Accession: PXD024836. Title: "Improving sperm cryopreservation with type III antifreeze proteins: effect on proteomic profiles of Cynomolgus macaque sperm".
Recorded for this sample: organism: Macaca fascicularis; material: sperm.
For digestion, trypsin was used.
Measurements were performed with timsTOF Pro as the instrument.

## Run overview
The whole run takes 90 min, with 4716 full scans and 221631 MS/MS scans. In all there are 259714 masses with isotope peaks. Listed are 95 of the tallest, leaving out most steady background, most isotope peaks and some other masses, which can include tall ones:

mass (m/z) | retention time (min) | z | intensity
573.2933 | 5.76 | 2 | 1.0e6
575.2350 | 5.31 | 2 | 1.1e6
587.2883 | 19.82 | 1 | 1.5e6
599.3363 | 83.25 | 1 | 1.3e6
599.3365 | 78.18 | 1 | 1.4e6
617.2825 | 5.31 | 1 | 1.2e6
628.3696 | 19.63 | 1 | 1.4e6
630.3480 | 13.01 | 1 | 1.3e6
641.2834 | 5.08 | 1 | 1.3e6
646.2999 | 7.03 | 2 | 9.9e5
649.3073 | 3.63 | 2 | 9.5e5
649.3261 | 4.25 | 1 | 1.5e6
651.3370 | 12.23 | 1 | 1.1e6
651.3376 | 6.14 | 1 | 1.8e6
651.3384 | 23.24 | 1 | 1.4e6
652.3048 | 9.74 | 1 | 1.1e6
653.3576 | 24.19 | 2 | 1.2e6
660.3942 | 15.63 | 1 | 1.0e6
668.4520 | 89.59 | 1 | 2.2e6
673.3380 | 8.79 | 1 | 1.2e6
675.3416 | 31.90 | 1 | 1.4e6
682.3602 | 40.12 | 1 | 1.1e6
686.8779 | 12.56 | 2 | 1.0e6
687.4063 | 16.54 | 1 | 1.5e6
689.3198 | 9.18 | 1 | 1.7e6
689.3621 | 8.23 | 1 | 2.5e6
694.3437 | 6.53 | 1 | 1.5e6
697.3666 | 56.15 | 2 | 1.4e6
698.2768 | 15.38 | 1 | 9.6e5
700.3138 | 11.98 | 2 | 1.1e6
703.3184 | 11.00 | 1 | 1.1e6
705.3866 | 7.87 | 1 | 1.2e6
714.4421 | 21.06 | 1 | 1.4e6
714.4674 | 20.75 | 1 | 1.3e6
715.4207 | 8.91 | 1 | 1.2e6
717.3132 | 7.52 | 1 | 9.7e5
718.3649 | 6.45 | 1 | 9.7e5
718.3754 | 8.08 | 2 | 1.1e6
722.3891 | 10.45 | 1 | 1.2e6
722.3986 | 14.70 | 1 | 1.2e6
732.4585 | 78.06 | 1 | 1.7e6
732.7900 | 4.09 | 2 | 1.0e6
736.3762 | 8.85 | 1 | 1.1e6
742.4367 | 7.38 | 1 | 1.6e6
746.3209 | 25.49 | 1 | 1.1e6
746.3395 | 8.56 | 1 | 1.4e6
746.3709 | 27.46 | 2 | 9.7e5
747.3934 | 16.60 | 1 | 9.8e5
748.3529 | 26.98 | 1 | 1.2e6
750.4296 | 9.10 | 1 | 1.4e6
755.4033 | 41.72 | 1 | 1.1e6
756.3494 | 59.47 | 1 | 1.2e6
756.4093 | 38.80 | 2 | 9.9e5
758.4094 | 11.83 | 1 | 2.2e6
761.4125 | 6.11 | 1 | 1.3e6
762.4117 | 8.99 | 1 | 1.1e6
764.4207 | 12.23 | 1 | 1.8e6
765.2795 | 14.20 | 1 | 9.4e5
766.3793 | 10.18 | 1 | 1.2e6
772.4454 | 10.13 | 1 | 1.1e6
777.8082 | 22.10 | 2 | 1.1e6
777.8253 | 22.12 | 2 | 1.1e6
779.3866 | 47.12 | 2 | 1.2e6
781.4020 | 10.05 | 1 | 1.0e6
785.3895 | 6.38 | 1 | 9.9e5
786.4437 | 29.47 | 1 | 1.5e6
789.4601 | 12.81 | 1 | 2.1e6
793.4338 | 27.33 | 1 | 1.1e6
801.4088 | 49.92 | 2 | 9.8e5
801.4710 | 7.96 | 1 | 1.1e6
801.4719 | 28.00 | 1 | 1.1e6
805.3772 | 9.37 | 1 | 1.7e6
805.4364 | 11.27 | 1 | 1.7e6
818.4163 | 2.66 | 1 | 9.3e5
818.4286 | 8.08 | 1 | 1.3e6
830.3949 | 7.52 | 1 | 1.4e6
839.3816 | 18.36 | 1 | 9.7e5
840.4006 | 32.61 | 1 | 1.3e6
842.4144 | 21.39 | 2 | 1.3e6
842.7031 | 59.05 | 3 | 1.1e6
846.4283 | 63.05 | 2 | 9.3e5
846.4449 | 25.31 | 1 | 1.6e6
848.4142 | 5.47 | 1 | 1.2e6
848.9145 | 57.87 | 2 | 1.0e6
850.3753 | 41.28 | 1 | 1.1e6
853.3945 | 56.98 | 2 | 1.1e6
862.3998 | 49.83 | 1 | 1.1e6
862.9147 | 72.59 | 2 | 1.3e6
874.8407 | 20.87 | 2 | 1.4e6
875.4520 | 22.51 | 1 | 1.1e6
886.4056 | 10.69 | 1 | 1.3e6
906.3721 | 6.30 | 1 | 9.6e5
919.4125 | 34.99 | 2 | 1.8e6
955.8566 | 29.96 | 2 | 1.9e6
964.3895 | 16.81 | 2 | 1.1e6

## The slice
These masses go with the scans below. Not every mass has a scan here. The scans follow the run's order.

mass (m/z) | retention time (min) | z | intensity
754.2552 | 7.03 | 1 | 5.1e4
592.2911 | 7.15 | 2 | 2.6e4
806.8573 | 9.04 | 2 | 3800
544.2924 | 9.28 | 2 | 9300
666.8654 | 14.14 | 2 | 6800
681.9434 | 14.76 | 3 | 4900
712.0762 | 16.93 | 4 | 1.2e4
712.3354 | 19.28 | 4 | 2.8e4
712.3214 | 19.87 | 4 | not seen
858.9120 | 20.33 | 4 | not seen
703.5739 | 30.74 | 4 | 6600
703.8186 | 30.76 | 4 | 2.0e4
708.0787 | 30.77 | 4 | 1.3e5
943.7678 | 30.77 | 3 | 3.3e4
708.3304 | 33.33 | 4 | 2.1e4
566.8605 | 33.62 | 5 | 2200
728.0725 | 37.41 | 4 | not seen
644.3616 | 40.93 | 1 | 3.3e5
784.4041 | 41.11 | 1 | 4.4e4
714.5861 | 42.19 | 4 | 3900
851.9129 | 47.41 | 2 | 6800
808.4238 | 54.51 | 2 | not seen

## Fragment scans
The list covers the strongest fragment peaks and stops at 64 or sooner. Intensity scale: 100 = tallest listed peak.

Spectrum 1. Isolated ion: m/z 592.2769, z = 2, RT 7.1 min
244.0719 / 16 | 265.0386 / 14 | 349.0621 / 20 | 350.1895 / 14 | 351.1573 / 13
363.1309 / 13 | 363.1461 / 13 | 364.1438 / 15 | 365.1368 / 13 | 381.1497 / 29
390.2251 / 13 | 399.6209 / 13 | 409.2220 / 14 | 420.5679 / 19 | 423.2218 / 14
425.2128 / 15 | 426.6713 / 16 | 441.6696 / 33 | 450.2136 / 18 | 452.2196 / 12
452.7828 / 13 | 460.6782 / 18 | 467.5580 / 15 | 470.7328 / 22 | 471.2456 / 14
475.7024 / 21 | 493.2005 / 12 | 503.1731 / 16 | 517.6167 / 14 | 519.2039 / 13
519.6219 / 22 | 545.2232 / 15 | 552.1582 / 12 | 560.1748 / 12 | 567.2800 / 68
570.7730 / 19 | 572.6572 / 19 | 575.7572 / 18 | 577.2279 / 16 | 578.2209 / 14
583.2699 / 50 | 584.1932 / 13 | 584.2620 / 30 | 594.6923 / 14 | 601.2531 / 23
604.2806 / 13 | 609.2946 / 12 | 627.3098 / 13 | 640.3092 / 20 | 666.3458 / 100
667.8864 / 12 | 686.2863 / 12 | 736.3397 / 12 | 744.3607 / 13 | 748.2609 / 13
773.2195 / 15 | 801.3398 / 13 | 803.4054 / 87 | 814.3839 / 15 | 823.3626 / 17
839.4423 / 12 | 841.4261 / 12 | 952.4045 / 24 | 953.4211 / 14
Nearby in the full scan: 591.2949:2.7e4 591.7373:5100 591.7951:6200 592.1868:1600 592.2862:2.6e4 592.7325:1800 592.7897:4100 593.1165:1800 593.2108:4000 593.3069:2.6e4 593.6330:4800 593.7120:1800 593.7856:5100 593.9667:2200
Candidate: ENHHVSAAYR
Confidence: very strong
Interpreted peaks: 363.1309 b3-H2O, 381.1497 b3, 409.2220 y3, 470.7328 y8++, 567.2800 y5, 583.2699 prec-H2O++, 666.3458 y6, 686.2863 b6-H2O, 803.4054 y7

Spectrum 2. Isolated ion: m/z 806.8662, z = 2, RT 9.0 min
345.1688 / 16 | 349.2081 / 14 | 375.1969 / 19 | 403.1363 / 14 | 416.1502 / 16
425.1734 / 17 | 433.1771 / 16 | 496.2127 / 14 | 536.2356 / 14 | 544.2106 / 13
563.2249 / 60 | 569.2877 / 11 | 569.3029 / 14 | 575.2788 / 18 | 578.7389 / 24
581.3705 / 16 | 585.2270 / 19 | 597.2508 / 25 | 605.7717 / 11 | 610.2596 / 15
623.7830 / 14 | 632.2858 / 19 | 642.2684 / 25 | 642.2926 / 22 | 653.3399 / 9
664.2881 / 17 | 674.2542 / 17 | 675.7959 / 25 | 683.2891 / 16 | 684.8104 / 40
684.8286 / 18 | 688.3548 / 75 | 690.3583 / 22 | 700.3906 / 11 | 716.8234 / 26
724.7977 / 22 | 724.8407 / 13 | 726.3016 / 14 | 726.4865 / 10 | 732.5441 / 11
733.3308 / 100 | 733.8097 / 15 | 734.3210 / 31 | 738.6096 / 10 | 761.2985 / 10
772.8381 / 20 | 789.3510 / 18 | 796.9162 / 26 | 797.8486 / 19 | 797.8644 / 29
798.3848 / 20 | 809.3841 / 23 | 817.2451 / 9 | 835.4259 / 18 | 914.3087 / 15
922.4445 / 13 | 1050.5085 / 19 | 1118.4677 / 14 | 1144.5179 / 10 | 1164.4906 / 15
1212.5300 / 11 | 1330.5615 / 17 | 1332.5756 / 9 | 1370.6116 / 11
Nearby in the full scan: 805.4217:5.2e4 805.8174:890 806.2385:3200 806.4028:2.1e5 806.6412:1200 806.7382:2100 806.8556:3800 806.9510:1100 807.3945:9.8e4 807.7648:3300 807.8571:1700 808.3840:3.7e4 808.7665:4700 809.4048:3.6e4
Candidate: FPSAC[+57.0215]QSFTHTTTK
Confidence: very strong
Interpreted peaks: 349.2081 y3, 544.2106 internal-PSAC[+57.0215]Q, 563.2249 b5, 569.3029 y5-H2O, 597.2508 y10-NH3++, 605.7717 y10++, 632.2858 y11-H2O++, 674.2542 b6-NH3, 675.7959 y12-H2O++, 683.2891 b12++, 684.8104 y12++, 688.3548 y6, 724.7977 b13-H2O++, 733.3308 y13++, 733.8097 b13++, 761.2985 b7-NH3, 797.8644 prec-H2O++, 835.4259 y7, 922.4445 y8, 1050.5085 y9

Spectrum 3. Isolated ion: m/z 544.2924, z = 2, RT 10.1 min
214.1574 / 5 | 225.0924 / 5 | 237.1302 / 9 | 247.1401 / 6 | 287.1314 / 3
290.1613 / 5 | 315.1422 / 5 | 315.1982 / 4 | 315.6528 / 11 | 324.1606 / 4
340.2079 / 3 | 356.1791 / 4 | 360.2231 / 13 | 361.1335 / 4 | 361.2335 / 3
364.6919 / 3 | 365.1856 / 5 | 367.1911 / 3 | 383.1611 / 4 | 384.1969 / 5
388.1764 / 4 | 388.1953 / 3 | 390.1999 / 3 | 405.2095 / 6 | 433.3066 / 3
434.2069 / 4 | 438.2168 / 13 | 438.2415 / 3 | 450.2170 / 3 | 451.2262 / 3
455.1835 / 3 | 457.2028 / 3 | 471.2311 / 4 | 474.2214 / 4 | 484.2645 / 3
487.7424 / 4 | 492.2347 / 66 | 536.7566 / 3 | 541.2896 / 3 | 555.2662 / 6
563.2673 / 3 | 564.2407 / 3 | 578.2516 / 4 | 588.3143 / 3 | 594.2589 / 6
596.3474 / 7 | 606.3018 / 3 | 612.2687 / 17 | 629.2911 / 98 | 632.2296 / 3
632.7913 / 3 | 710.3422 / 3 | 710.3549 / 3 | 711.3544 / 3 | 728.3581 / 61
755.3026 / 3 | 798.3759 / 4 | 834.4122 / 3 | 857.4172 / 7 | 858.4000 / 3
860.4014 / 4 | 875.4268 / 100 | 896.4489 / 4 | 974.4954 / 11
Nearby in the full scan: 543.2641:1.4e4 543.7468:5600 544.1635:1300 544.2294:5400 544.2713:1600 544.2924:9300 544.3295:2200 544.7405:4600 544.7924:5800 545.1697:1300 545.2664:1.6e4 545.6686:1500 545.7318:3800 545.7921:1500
Candidate: LVFVHSTER
Confidence: very strong
Interpreted peaks: 237.1302 internal-VH, 247.1401 internal-VF, 287.1314 y2-NH3, 324.1606 internal-VHS, 360.2231 b3, 384.1969 internal-FVH, 388.1764 y3-NH3, 438.2168 y7++, 455.1835 internal-HSTE, 471.2311 internal-FVHS, 474.2214 y4-H2O, 492.2347 y4, 596.3474 b5, 612.2687 y5-NH3, 629.2911 y5, 710.3549 y6-H2O, 728.3581 y6, 857.4172 y7-H2O, 858.4000 y7-NH3, 875.4268 y7, 974.4954 y8

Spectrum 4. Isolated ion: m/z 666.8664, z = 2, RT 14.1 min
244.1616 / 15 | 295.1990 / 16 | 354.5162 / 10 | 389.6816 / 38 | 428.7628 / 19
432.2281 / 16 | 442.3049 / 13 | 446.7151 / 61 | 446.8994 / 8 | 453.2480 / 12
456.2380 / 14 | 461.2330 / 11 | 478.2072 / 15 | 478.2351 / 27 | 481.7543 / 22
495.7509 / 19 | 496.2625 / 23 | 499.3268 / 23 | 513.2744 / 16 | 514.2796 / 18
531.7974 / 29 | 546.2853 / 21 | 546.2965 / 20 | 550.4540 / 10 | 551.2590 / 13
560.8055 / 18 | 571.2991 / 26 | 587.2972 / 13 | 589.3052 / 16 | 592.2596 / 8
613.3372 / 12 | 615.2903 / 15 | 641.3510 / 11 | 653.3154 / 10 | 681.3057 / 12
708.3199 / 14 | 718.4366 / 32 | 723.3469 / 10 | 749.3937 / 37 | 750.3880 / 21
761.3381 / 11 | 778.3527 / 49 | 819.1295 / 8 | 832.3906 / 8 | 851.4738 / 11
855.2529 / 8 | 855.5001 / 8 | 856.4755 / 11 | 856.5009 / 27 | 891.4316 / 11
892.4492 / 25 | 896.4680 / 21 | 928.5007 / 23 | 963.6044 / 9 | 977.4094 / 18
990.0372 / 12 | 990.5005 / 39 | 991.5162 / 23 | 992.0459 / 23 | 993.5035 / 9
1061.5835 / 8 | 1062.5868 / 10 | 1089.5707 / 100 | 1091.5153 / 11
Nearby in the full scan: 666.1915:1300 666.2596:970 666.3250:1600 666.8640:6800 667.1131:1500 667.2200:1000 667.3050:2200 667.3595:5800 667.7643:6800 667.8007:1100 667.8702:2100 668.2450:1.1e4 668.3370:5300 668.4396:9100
Candidate: PAATHHYLVVPK
Confidence: very strong
Interpreted peaks: 244.1616 y2, 389.6816 b7++, 442.3049 y4, 478.2351 b5, 495.7509 b9++, 513.2744 internal-HYLV, 587.2972 a6, 615.2903 b6, 718.4366 y6, 778.3527 b7, 855.5001 y7, 891.4316 b8, 990.5005 b9, 1089.5707 b10

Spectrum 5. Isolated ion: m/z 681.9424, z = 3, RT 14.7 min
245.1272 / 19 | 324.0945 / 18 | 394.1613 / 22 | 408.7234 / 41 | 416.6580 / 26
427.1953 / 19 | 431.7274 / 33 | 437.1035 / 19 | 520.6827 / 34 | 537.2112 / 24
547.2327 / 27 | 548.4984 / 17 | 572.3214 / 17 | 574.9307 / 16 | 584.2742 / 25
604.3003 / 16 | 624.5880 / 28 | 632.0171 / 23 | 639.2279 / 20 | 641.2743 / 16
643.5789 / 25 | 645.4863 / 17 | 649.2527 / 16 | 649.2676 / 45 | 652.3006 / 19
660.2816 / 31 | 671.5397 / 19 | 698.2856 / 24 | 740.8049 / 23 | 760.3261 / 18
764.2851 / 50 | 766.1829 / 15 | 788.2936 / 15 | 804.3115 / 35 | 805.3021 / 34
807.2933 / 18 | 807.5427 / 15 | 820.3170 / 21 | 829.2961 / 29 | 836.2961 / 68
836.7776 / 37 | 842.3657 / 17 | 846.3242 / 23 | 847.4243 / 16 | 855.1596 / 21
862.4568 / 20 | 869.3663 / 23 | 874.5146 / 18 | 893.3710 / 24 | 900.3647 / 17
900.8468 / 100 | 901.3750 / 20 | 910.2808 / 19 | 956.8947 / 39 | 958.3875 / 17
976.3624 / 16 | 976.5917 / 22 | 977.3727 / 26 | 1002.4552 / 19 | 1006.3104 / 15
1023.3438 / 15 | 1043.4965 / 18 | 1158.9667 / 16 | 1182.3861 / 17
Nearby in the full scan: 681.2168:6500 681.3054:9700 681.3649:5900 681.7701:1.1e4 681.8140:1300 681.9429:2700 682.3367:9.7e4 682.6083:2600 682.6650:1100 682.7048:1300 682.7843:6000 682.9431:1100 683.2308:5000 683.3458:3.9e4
Candidate: MLKPPNYC[+57.0215]EM[+15.9949]DGQC[+57.0215]ER
Confidence: weak
Interpreted peaks: 245.1272 b2, 520.6827 y8++, 649.2676 y5, 698.2856 b11++, 764.2851 y6, 804.3115 y13-CH4SO++, 836.2961 y13++, 900.3647 y14++, 956.8947 y15++, 1023.3438 y8-NH3, 1182.3861 y9-H2O

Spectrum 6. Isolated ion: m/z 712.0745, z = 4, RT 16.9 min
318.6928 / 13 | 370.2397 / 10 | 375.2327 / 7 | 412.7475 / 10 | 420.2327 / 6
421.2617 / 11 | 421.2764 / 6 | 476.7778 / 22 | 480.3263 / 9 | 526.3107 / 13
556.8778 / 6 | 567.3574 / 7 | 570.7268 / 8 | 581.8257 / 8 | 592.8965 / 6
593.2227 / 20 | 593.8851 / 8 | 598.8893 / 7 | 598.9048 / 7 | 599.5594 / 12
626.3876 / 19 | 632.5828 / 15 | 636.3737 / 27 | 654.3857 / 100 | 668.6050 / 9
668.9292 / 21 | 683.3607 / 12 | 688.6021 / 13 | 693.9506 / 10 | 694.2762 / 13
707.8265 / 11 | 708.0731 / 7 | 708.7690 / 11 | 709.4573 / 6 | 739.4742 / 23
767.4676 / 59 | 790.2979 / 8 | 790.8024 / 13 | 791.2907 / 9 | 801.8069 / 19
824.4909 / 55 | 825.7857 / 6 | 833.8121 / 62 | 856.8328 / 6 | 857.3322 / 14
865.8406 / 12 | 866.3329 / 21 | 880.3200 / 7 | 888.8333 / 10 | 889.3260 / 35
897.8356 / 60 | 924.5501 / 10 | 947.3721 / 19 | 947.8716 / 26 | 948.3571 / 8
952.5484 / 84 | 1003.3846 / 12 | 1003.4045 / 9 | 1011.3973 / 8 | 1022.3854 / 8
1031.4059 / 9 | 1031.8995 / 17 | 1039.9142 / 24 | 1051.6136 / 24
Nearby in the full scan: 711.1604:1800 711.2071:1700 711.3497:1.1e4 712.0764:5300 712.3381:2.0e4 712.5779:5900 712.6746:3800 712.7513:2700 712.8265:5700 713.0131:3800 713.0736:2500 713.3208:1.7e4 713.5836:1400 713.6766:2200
Candidate: IRPISSIGQVQSYM[+15.9949]EHHC[+57.0215]NNSTDR
Confidence: very strong
Interpreted peaks: 318.6928 b6-H2O++, 375.2327 b7-H2O++, 412.7475 b8++, 476.7778 b9++, 480.3263 b4, 526.3107 b10++, 567.3574 b5, 570.7268 y9++, 581.8257 b11-NH3++, 598.9048 y14+++, 626.3876 a6, 636.3737 b6-H2O, 654.3857 b6, 707.8265 prec-NH3++++, 708.0731 prec-NH3++++ isotope, 708.7690 y11++, 739.4742 a7, 767.4676 b7, 790.2979 y12++, 790.8024 y12++ isotope, 824.4909 b8, 833.8121 y13++, 865.8406 y14-CH4SO++, 866.3329 y7, 888.8333 y14-H2O++, 889.3260 y14-NH3++, 897.8356 y14++, 924.5501 a9, 947.3721 y15++, 947.8716 y15++ isotope, 952.5484 b9, 1003.4045 y8, 1011.3973 y16++, 1031.4059 y17-NH3++, 1031.8995 y17-NH3++ isotope, 1039.9142 y17++, 1051.6136 b10

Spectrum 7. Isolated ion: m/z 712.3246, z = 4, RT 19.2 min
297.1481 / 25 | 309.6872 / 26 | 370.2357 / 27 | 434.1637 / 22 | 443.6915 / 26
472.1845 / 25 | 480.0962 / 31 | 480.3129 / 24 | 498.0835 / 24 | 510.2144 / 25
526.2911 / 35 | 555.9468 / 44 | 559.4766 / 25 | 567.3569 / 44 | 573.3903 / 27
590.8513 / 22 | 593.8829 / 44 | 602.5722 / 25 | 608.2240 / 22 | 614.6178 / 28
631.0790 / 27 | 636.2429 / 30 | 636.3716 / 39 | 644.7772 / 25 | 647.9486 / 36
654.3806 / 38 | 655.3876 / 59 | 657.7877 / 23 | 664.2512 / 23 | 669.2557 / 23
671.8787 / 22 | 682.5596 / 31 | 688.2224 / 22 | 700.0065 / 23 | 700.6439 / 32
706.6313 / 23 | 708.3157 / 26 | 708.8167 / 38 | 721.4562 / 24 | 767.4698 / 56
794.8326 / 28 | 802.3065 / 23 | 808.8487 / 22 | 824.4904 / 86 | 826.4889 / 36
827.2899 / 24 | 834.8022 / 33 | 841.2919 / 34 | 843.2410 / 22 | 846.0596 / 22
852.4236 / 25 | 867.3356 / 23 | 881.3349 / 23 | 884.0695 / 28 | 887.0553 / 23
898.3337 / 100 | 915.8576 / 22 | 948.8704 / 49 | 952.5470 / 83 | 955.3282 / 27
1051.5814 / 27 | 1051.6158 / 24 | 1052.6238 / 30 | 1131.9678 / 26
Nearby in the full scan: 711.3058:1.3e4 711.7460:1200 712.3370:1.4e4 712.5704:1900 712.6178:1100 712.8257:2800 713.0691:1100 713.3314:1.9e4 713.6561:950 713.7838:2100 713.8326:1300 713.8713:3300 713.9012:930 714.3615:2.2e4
Candidate: IRPISSIGQVQSYM[+15.9949]EHHC[+57.0215]N[+0.9840]NSTDR
Confidence: very weak
Next best: IRPISSIGQVQSYM[+15.9949]EHHC[+57.0215]NN[+0.9840]STDR (very weak); IRPISSIGQVQ[+0.9840]SYM[+15.9949]EHHC[+57.0215]NNSTDR (very weak); IRPISSIGQVQSYM[+15.9949]EHHC[+57.0215]NNSTDR isolated at M+1 (very weak)
Interpreted peaks under the best match: 434.1637 y7++, 567.3569 b5, 636.3716 b6-H2O, 654.3806 b6, 767.4698 b7, 824.4904 b8, 898.3337 y14++, 952.5470 b9, 1051.6158 b10, 1052.6238 b10 isotope

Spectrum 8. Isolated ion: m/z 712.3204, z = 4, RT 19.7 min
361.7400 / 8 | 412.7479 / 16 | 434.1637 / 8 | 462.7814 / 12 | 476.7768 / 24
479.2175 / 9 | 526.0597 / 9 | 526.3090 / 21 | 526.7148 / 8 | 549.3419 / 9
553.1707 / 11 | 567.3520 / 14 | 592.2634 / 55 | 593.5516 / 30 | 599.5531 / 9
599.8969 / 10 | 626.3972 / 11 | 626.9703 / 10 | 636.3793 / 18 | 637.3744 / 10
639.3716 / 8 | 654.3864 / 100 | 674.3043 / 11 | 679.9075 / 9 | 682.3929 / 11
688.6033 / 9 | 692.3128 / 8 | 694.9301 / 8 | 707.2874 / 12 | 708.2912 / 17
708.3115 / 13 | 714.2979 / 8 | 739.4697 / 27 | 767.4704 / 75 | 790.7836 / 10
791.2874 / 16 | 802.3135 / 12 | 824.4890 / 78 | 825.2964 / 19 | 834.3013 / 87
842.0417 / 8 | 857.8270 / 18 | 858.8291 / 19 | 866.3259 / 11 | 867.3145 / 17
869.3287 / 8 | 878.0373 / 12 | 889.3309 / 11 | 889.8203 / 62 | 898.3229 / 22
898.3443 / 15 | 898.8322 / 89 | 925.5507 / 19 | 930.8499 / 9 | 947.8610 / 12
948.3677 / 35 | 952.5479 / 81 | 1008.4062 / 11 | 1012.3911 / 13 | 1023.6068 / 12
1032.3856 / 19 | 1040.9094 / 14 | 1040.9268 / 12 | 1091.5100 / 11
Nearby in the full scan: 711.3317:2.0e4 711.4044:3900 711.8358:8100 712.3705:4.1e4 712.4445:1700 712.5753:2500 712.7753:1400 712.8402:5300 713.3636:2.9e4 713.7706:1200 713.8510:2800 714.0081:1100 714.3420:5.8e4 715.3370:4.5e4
Compared with scan 6, the neutral mass is about 0.98 Da heavier. Shared peaks include that scan's b5, b6, b7, b8, b8++, b9, b9++ and b10++. Moved by the same mass, divided by the ion's charge: scan 6's y7 to 867.3145, y12++ to 790.7836, y13++ to 834.3013, y14++ to 898.3443, y15++ to 947.8610.
Candidate: IRPISSIGQVQSYM[+15.9949]EHHC[+57.0215]N[+0.9840]NSTDR
Confidence: strong
Interpreted peaks: 412.7479 b8++, 434.1637 y7++, 476.7768 b9++, 526.3090 b10++, 549.3419 b5-H2O, 567.3520 b5, 592.2634 y5, 636.3793 b6-H2O, 654.3864 b6, 707.2874 y6, 739.4697 a7, 767.4704 b7, 790.7836 y12++, 791.2874 y12++ isotope, 824.4890 b8, 825.2964 y13-H2O++, 834.3013 y13++, 867.3145 y7, 889.3309 y14-H2O++, 889.8203 y14-NH3++, 898.3443 y14++, 947.8610 y15++, 952.5479 b9

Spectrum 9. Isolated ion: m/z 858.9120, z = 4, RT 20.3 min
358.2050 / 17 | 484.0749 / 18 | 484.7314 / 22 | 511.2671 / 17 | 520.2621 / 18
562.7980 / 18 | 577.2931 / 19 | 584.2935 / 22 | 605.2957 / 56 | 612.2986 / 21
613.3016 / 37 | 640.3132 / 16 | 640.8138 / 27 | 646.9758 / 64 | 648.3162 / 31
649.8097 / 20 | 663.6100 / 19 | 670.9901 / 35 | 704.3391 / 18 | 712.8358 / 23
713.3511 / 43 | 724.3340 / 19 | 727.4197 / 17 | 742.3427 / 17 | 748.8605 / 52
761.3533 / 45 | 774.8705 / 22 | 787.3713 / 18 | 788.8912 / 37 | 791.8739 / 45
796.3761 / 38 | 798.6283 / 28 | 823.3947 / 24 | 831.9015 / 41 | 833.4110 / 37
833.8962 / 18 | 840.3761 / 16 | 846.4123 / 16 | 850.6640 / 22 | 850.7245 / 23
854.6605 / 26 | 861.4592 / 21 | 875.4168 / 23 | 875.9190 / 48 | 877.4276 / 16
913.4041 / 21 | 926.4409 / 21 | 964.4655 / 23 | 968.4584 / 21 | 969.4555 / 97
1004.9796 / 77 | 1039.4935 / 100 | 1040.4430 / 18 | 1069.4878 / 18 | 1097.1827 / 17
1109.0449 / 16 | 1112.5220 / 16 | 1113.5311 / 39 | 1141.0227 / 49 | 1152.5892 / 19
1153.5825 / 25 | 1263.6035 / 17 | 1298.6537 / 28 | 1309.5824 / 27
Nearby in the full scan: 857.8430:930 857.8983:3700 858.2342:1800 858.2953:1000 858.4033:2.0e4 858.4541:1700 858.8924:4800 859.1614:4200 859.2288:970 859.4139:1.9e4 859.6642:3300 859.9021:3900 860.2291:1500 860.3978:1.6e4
Candidate: KDLPAGEEGAALGSQASTSSSAHLSTAAHASPSGPGK
Confidence: strong
Interpreted peaks: 358.2050 y4, 484.7314 b10++, 520.2621 b11++, 584.2935 y13++, 605.2957 b13++, 612.2986 y7-NH3, 640.3132 b14-NH3++, 704.3391 b15-NH3++, 712.8358 b15++, 791.8739 b17++, 823.3947 b8-NH3, 831.9015 y18++, 833.4110 b18-H2O++, 833.8962 b18-NH3++, 854.6605 prec-NH3++++, 875.4168 y19++, 875.9190 y19++ isotope, 877.4276 b19-NH3++, 964.4655 b31+++, 968.4584 b10, 969.4555 y21++, 1004.9796 y22++, 1039.4935 b11, 1112.5220 y24++, 1141.0227 y25++, 1152.5892 b12, 1153.5825 b12 isotope, 1263.6035 y14-NH3

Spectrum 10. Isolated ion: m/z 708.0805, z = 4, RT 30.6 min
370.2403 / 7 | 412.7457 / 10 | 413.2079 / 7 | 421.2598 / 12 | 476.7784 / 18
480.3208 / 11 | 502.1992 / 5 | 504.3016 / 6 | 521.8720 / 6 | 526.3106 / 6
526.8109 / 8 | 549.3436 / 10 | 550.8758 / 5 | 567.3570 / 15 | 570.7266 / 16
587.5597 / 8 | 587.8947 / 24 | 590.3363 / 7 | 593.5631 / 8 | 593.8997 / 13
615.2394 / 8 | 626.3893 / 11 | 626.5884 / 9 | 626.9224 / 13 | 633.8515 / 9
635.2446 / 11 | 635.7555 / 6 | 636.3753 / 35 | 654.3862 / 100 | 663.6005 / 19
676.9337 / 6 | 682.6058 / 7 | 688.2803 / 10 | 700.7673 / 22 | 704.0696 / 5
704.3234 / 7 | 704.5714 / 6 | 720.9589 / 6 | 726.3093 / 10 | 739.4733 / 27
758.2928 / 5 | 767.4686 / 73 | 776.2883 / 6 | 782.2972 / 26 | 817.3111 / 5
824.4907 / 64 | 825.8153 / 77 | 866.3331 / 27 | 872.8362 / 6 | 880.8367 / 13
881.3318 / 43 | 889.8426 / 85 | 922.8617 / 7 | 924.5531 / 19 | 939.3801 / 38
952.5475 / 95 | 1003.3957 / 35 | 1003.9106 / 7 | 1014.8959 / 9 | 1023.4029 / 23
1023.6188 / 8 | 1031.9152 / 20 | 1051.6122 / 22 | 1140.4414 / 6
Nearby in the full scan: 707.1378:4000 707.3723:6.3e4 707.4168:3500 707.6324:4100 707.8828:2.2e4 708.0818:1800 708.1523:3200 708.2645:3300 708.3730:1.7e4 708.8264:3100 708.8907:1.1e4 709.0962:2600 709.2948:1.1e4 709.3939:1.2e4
Compared with scan 6, this peptide measures about 15.98 Da lighter. Shared peaks include scan 6's b8++, b9, b9++, b10, b10++, y7, y8 and y9++. Shifted by that mass, divided by the ion's charge: that scan's y11++ to 700.7673, y12++ to 782.2972, y13++ to 825.8153, y14++ to 889.8426, y15++ to 939.3801.
Candidate: IRPISSIGQVQSYMEHHC[+57.0215]NNSTDR
Confidence: very strong
Interpreted peaks: 412.7457 b8++, 413.2079 internal-GQVQ, 476.7784 b9++, 480.3208 b4, 502.1992 y8++, 521.8720 y12+++, 526.3106 b10++, 526.8109 b10++ isotope, 549.3436 b5-H2O, 550.8758 y13+++, 567.3570 b5, 570.7266 y9++, 590.3363 b11++, 593.5631 y14+++, 593.8997 y14+++ isotope, 626.3893 a6, 626.5884 y15+++, 626.9224 y15+++ isotope, 633.8515 b12++, 635.2446 y10++, 636.3753 b6-H2O, 654.3862 b6, 688.2803 y17+++, 700.7673 y11++, 739.4733 a7, 767.4686 b7, 782.2972 y12++, 817.3111 y13-NH3++, 824.4907 b8, 825.8153 y13++, 866.3331 y7, 880.8367 y14-H2O++, 881.3318 y14-NH3++, 889.8426 y14++, 924.5531 a9, 939.3801 y15++, 952.5475 b9, 1003.3957 y8, 1023.4029 y17-NH3++, 1023.6188 a10, 1031.9152 y17++, 1051.6122 b10, 1140.4414 y9

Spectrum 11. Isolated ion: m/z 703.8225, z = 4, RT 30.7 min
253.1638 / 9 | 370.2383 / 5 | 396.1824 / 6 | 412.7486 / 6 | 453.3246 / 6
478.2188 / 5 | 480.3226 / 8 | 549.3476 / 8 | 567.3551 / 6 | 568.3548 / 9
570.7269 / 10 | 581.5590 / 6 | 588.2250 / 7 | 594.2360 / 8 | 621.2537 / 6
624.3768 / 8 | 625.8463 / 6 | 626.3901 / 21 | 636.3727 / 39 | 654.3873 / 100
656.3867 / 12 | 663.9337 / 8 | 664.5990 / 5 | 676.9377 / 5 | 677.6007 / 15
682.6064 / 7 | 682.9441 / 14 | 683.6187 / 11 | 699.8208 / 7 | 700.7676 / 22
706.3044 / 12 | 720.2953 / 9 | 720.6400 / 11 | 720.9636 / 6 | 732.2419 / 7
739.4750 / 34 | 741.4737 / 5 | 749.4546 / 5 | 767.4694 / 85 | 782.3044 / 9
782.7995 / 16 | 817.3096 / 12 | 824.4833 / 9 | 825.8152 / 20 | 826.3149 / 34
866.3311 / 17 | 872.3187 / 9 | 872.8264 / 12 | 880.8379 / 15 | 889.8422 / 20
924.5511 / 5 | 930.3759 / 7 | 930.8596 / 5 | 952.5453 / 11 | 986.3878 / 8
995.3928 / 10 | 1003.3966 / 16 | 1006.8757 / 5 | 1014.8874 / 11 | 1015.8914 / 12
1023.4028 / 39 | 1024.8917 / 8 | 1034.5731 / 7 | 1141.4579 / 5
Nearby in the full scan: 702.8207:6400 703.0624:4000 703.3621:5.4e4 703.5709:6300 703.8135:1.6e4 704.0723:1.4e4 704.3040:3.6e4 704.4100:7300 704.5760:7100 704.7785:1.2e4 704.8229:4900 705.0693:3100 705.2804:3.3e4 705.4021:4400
Candidate: IRPISSIGQVQ[-17.0265]SYMEHHC[+57.0215]NNSTDR
Confidence: very weak
Next best: IRPISSIGQ[-17.0265]VQSYMEHHC[+57.0215]NNSTDR (very weak)
Positional isomers that this scan does not fully resolve.
Interpreted peaks under the best match: 253.1638 b2-NH3, 396.1824 internal-GQVQ[-17.0265], 412.7486 b8++, 478.2188 y4, 480.3226 b4, 549.3476 b5-H2O, 567.3551 b5, 570.7269 y9++, 626.3901 a6, 636.3727 b6-H2O, 654.3873 b6, 682.6064 y17+++, 682.9441 y17+++ isotope, 700.7676 y11++, 706.3044 y6, 720.2953 y18+++, 739.4750 a7, 749.4546 b7-H2O, 767.4694 b7, 782.3044 y12++, 782.7995 y12++ isotope, 817.3096 y13-NH3++, 824.4833 b8, 825.8152 y13++, 826.3149 y13++ isotope, 866.3311 y7, 872.3187 y14-H2O++, 872.8264 y14-NH3++, 924.5511 a9, 930.8596 y15++, 952.5453 b9, 986.3878 y16-NH3++, 1003.3966 y8, 1014.8874 y17-NH3++, 1023.4028 y17++

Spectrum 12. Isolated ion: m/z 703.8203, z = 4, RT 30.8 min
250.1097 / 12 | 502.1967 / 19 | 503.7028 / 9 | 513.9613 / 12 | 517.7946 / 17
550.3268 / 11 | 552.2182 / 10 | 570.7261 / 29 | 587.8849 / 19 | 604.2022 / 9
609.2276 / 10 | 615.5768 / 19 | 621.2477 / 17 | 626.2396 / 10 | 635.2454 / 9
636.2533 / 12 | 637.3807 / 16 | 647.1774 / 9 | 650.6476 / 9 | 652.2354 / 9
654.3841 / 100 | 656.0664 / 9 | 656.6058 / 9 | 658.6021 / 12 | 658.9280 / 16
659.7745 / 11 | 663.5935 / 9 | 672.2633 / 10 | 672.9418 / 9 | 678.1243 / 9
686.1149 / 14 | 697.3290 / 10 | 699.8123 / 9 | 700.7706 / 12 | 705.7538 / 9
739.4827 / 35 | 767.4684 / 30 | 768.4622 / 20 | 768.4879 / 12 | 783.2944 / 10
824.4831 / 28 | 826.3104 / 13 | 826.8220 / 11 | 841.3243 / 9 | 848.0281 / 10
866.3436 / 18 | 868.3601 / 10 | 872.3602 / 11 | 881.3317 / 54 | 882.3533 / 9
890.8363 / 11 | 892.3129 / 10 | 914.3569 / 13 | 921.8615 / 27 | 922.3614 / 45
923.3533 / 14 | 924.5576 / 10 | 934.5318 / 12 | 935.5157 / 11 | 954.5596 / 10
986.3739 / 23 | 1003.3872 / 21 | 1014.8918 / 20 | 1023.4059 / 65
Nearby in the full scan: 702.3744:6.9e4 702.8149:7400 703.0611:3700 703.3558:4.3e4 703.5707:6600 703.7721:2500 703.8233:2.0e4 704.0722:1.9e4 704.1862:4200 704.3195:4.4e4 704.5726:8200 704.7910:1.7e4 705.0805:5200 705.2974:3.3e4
Candidate: IRPISSIGQ[-17.0265]VQSYMEHHC[+57.0215]NNSTDR
Confidence: very weak
Next best: IRPISSIGQVQ[-17.0265]SYMEHHC[+57.0215]NNSTDR (very weak)
Positional isomers that this scan does not fully resolve.
Interpreted peaks under the best match: 502.1967 y8++, 517.7946 b10++, 550.3268 b5-NH3, 570.7261 y9++, 626.2396 y10-H2O++, 635.2454 y10++, 654.3841 b6, 663.5935 y16+++, 700.7706 y11++, 767.4684 b7, 824.4831 b8, 881.3317 y14-NH3++, 935.5157 b9, 986.3739 y8-NH3, 1003.3872 y8, 1014.8918 y17-NH3++, 1023.4059 y17++

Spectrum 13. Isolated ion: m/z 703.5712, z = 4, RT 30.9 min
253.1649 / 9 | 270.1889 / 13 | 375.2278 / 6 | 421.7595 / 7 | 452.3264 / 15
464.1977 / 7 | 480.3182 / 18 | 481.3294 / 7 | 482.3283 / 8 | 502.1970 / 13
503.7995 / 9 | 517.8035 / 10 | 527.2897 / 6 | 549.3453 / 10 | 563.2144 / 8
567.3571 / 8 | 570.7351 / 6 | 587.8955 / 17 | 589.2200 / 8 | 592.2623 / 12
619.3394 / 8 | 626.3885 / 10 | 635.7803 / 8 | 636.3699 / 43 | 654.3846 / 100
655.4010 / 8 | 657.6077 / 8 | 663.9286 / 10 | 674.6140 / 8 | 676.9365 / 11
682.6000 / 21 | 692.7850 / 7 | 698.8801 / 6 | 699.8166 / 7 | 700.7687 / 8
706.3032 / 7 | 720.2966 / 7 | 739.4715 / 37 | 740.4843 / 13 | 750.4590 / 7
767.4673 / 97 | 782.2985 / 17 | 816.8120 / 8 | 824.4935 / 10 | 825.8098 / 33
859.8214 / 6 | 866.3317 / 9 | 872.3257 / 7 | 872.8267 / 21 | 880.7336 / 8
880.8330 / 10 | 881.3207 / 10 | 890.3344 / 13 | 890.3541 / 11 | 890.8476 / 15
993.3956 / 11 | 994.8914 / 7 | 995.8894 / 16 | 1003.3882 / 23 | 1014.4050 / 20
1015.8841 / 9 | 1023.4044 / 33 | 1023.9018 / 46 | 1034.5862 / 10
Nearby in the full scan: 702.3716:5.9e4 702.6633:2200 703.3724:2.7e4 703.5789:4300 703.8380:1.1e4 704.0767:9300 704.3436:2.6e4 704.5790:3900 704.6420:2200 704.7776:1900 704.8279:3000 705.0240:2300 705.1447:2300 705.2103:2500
Compared with scan 10, the neutral mass is about 18.04 Da lighter. The peaks in common include that scan's b6, b7, b8, y7, y8, y8++, y11++ and y12++. Moved by the same mass, divided by the ion's charge: that scan's y13++ to 816.8120, y14++ to 880.8330.
Candidate: IRPISSIGQVQS[-18.0106]YMEHHC[+57.0215]NNSTDR
Confidence: strong
Interpreted peaks: 253.1649 b2-NH3, 270.1889 b2, 375.2278 b7-H2O++, 452.3264 a4, 480.3182 b4, 502.1970 y8++, 517.8035 b10-NH3++, 549.3453 b5-H2O, 567.3571 b5, 592.2623 y5, 626.3885 a6, 636.3699 b6-H2O, 654.3846 b6, 700.7687 y11++, 706.3032 y6, 739.4715 a7, 767.4673 b7, 782.2985 y12++, 816.8120 y13++, 824.4935 b8, 866.3317 y7, 872.3257 y14-NH3++, 880.8330 y14++, 1003.3882 y8, 1014.4050 y17-NH3++, 1034.5862 b10-NH3

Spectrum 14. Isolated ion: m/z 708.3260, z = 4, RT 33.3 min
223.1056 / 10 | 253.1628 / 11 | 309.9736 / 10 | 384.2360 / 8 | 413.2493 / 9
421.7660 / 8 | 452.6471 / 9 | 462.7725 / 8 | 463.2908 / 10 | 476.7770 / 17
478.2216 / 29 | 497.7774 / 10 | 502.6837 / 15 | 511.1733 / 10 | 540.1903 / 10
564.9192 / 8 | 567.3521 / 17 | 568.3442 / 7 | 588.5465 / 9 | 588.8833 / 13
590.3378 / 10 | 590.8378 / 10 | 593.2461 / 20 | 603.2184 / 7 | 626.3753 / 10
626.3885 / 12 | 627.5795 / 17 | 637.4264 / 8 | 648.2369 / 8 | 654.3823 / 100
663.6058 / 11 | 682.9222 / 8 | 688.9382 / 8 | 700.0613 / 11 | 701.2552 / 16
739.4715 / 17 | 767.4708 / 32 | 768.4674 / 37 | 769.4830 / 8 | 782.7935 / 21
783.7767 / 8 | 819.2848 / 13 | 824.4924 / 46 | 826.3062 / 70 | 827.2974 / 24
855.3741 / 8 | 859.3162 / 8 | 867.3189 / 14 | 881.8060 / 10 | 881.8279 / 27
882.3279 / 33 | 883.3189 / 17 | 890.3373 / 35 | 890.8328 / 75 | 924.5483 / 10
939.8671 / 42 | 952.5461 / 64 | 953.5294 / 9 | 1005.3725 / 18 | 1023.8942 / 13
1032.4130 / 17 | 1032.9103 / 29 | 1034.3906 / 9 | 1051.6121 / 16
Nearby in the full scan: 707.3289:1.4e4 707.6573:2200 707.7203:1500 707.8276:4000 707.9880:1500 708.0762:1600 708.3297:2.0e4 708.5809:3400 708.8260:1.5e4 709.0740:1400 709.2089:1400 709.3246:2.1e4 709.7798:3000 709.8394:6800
Relative to scan 10, this peptide measures about 0.98 Da heavier. Recurring here: scan 10's b5, b6, b7, b8, b9, b9++, b10 and b11++. Moved by the same mass, divided by the ion's charge: that scan's y7 to 867.3189, y8++ to 502.6837, y11++ to 701.2552, y12++ to 782.7935, y13++ to 826.3062.
Candidate: IRPISSIGQVQSYMEHHC[+57.0215]NN[+0.9840]STDR
Confidence: strong
Interpreted peaks: 253.1628 b2-NH3, 384.2360 b7++, 463.2908 b4-NH3, 476.7770 b9++, 478.2216 y4, 502.6837 y8++, 567.3521 b5, 590.3378 b11++, 590.8378 b11++ isotope, 593.2461 y5, 626.3885 a6, 654.3823 b6, 701.2552 y11++, 739.4715 a7, 767.4708 b7, 782.7935 y12++, 824.4924 b8, 826.3062 y13++, 867.3189 y7, 881.8279 y14-NH3++, 882.3279 y14-NH3++ isotope, 890.3373 y14++, 890.8328 y14++ isotope, 924.5483 a9, 939.8671 y15++, 952.5461 b9, 1023.8942 y17-NH3++, 1032.4130 y17++, 1032.9103 y17++ isotope, 1051.6121 b10

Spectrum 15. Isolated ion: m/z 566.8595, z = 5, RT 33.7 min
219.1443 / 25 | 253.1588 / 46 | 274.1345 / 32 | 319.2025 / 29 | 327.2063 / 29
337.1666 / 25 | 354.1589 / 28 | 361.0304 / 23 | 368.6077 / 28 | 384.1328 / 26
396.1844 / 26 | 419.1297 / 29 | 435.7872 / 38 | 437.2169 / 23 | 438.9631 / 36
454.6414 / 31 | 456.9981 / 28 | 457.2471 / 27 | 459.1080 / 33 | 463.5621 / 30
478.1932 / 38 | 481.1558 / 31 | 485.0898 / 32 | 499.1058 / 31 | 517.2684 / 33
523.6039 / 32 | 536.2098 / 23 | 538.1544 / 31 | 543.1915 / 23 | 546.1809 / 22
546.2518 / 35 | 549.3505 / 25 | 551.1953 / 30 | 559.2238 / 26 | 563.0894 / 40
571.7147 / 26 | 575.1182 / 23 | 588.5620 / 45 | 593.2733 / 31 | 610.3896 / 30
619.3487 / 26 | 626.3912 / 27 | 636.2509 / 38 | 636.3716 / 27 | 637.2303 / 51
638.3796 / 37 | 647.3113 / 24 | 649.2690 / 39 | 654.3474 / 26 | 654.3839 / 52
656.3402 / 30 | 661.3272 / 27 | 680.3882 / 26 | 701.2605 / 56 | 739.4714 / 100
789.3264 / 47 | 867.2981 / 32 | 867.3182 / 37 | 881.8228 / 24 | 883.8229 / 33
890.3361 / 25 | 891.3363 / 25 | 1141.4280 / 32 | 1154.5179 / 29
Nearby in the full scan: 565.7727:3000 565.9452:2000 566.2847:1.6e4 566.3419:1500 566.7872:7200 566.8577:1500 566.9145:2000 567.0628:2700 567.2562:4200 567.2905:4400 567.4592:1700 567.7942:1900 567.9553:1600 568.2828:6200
Candidate: IRPISSIGQVQSYMEHHC[+57.0215]NN[+0.9840]STDR
Confidence: very weak
Next best: IRPISSIGQVQSYMEHHC[+57.0215]N[+0.9840]NSTDR (very weak)
Positional isomers that this scan does not fully resolve.
Interpreted peaks under the best match: 549.3505 b5-H2O, 626.3912 a6, 636.3716 b6-H2O, 654.3839 b6, 701.2605 y11++, 867.3182 y7, 881.8228 y14-NH3++, 890.3361 y14++, 1141.4280 y9

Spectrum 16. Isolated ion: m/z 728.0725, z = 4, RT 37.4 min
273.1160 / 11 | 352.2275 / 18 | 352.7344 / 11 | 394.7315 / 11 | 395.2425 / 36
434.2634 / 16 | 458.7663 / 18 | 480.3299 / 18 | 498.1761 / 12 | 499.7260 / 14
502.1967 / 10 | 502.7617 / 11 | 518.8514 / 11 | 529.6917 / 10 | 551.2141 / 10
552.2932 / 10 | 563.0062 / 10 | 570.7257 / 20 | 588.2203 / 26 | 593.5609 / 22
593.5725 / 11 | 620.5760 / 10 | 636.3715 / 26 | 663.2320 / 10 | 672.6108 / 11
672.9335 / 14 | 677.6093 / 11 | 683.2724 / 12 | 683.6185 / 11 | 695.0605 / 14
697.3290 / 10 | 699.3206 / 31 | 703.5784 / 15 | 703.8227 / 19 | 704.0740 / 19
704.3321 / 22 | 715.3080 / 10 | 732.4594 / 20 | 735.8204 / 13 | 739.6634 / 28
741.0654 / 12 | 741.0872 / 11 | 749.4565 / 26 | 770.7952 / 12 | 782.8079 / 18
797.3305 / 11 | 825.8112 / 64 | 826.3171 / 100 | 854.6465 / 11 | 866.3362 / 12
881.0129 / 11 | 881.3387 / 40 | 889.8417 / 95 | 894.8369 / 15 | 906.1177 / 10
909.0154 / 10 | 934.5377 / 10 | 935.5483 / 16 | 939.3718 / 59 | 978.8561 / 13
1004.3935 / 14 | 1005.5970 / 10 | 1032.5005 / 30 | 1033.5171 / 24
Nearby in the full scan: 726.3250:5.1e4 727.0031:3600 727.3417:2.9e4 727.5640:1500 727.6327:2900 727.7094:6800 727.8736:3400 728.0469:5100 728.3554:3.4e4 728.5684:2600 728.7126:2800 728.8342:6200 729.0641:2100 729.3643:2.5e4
Relative to scan 10, this peptide measures about 79.97 Da heavier. Shared peaks include that scan's b4, y7, y8++, y9++, y13++, y14++, y14+++ and y15++. Moved by the same mass: that scan's b9 to 1032.5005.
Candidate: IRPIS[+79.9663]SIGQVQSYMEHHC[+57.0215]NNSTDR
Confidence: weak
Next best: IRPISS[+79.9663]IGQVQSYMEHHC[+57.0215]NNSTDR (very weak)
Positional isomers that this scan does not fully resolve.
Interpreted peaks under the best match: 273.1160 y2-NH3, 480.3299 b4, 502.1967 y8++, 570.7257 y9++, 593.5725 y14+++, 636.3715 b6-H3PO4, 703.5784 prec-H3PO4++++, 703.8227 prec-H3PO4++++ isotope, 704.0740 prec-H3PO4++++ 2nd isotope, 749.4565 b7-H3PO4, 825.8112 y13++, 826.3171 y13++ isotope, 866.3362 y7, 881.3387 y14-NH3++, 889.8417 y14++, 934.5377 b9-H3PO4, 939.3718 y15++, 1032.5005 b9

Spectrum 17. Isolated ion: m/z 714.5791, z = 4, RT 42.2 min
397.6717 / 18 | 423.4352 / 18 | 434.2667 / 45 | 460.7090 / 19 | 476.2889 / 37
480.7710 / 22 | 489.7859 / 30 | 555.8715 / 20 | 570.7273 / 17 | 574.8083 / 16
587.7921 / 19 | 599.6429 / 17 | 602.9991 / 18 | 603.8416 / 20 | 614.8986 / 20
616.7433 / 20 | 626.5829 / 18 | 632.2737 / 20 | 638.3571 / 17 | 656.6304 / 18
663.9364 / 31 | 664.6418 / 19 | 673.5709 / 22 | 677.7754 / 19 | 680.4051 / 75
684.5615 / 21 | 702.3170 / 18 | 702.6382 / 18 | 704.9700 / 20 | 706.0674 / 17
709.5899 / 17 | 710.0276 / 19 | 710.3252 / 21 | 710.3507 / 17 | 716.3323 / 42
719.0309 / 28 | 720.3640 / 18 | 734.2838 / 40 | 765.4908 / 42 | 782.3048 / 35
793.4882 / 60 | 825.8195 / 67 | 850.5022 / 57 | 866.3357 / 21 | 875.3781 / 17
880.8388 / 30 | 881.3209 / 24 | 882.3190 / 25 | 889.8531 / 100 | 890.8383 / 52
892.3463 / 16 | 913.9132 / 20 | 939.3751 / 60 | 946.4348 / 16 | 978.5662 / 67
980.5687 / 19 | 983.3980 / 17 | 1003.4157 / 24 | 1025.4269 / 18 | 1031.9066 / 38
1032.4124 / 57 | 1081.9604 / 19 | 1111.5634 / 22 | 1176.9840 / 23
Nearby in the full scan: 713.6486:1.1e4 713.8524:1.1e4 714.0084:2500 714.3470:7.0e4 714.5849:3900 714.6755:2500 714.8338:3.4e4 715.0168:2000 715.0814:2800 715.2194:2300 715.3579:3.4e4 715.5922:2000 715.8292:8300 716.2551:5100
Candidate: unassigned

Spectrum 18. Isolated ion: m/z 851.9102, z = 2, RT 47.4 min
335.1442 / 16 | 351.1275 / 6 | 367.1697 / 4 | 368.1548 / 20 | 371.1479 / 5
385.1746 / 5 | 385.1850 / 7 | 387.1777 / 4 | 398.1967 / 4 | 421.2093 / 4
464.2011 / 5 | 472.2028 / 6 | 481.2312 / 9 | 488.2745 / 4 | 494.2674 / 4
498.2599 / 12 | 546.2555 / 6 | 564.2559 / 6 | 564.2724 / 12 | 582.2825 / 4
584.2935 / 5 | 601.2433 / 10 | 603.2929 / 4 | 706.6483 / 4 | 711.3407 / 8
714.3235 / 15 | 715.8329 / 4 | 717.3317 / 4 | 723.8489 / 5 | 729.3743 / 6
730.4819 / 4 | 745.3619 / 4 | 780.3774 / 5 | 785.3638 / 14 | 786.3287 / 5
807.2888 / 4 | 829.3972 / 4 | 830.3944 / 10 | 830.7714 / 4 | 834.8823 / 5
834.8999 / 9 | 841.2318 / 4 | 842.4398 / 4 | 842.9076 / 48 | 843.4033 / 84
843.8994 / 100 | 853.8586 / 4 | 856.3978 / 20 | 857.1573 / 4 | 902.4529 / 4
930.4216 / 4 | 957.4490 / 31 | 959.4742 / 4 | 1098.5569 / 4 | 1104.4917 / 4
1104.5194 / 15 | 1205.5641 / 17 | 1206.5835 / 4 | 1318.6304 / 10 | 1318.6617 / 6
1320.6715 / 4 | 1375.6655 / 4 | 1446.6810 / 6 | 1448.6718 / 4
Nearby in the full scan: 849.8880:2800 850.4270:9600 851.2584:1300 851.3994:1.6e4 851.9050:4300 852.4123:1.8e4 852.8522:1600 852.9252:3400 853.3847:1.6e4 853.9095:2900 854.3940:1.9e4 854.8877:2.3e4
Candidate: QQQLTFTAALEHC[+57.0215]R
Confidence: very strong
Interpreted peaks: 335.1442 y2, 367.1697 b3-H2O, 368.1548 b3-NH3, 385.1850 b3, 472.2028 y3, 481.2312 b4-NH3, 498.2599 b4, 582.2825 b5-NH3, 601.2433 y4, 603.2929 y10++, 714.3235 y5, 723.8489 y12++, 785.3638 y6, 829.3972 b7-H2O, 830.3944 b7-NH3, 842.9076 prec-H2O++, 843.4033 prec-NH3++, 843.8994 prec-NH3++ isotope, 856.3978 y7, 957.4490 y8, 1104.5194 y9, 1205.5641 y10, 1318.6617 y11, 1446.6810 y12

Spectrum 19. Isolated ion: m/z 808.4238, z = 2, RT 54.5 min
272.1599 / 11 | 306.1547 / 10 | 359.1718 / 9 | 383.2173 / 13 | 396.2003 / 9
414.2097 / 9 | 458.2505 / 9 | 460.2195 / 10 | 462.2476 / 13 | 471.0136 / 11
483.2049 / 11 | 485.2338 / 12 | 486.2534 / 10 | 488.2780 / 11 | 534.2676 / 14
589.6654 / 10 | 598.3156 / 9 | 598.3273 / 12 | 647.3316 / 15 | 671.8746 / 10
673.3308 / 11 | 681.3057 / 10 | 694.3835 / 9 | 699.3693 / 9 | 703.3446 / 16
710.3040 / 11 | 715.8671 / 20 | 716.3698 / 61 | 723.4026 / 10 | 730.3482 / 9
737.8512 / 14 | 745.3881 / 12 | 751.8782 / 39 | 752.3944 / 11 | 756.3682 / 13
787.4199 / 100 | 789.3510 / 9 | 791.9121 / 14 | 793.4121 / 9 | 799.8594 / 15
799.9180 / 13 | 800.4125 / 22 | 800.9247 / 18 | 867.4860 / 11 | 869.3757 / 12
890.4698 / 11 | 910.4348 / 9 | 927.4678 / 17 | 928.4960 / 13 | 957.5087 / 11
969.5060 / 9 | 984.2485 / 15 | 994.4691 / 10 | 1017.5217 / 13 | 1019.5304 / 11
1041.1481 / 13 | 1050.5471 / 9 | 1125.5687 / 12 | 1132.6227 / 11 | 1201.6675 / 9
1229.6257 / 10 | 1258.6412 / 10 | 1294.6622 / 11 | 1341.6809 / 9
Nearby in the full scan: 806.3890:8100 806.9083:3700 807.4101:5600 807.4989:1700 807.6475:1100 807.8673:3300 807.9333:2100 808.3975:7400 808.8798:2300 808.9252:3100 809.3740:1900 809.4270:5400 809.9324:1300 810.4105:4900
Candidate: LAHYLEK[+43.0058]ALLDMR
Confidence: strong
Interpreted peaks: 306.1547 y2, 534.2676 y4, 598.3273 b5, 647.3316 b11-NH3++, 716.3698 y11++, 751.8782 y12++, 799.9180 prec-NH3++, 800.4125 prec-NH3++ isotope, 969.5060 b8, 1294.6622 y10

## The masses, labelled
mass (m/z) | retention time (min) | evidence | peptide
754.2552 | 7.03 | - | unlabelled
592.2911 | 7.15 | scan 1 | ENHHVSAAYR
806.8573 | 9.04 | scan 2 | FPSAC[+57.0215]QSFTHTTTK
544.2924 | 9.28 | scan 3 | LVFVHSTER
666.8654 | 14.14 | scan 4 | PAATHHYLVVPK
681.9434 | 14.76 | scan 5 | MLKPPNYC[+57.0215]EM[+15.9949]DGQC[+57.0215]ER (only a guess)
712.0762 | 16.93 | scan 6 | IRPISSIGQVQSYM[+15.9949]EHHC[+57.0215]NNSTDR
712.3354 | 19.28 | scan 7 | IRPISSIGQVQSYM[+15.9949]EHHC[+57.0215]N[+0.9840]NSTDR (only a guess)
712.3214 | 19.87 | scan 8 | IRPISSIGQVQSYM[+15.9949]EHHC[+57.0215]N[+0.9840]NSTDR
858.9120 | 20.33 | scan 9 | KDLPAGEEGAALGSQASTSSSAHLSTAAHASPSGPGK
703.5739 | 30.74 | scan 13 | IRPISSIGQVQS[-18.0106]YMEHHC[+57.0215]NNSTDR
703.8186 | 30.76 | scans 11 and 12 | IRPISSIGQVQ[-17.0265]SYMEHHC[+57.0215]NNSTDR (only a guess)
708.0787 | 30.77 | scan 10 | IRPISSIGQVQSYMEHHC[+57.0215]NNSTDR
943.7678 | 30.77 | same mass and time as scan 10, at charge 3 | IRPISSIGQVQSYMEHHC[+57.0215]NNSTDR
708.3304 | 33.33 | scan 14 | IRPISSIGQVQSYMEHHC[+57.0215]NN[+0.9840]STDR
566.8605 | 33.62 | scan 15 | IRPISSIGQVQSYMEHHC[+57.0215]NN[+0.9840]STDR (only a guess)
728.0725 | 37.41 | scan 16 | IRPIS[+79.9663]SIGQVQSYMEHHC[+57.0215]NNSTDR (site uncertain)
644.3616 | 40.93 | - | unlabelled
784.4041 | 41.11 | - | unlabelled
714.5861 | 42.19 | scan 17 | unlabelled
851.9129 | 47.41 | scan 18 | QQQLTFTAALEHC[+57.0215]R
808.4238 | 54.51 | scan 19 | LAHYLEK[+43.0058]ALLDMR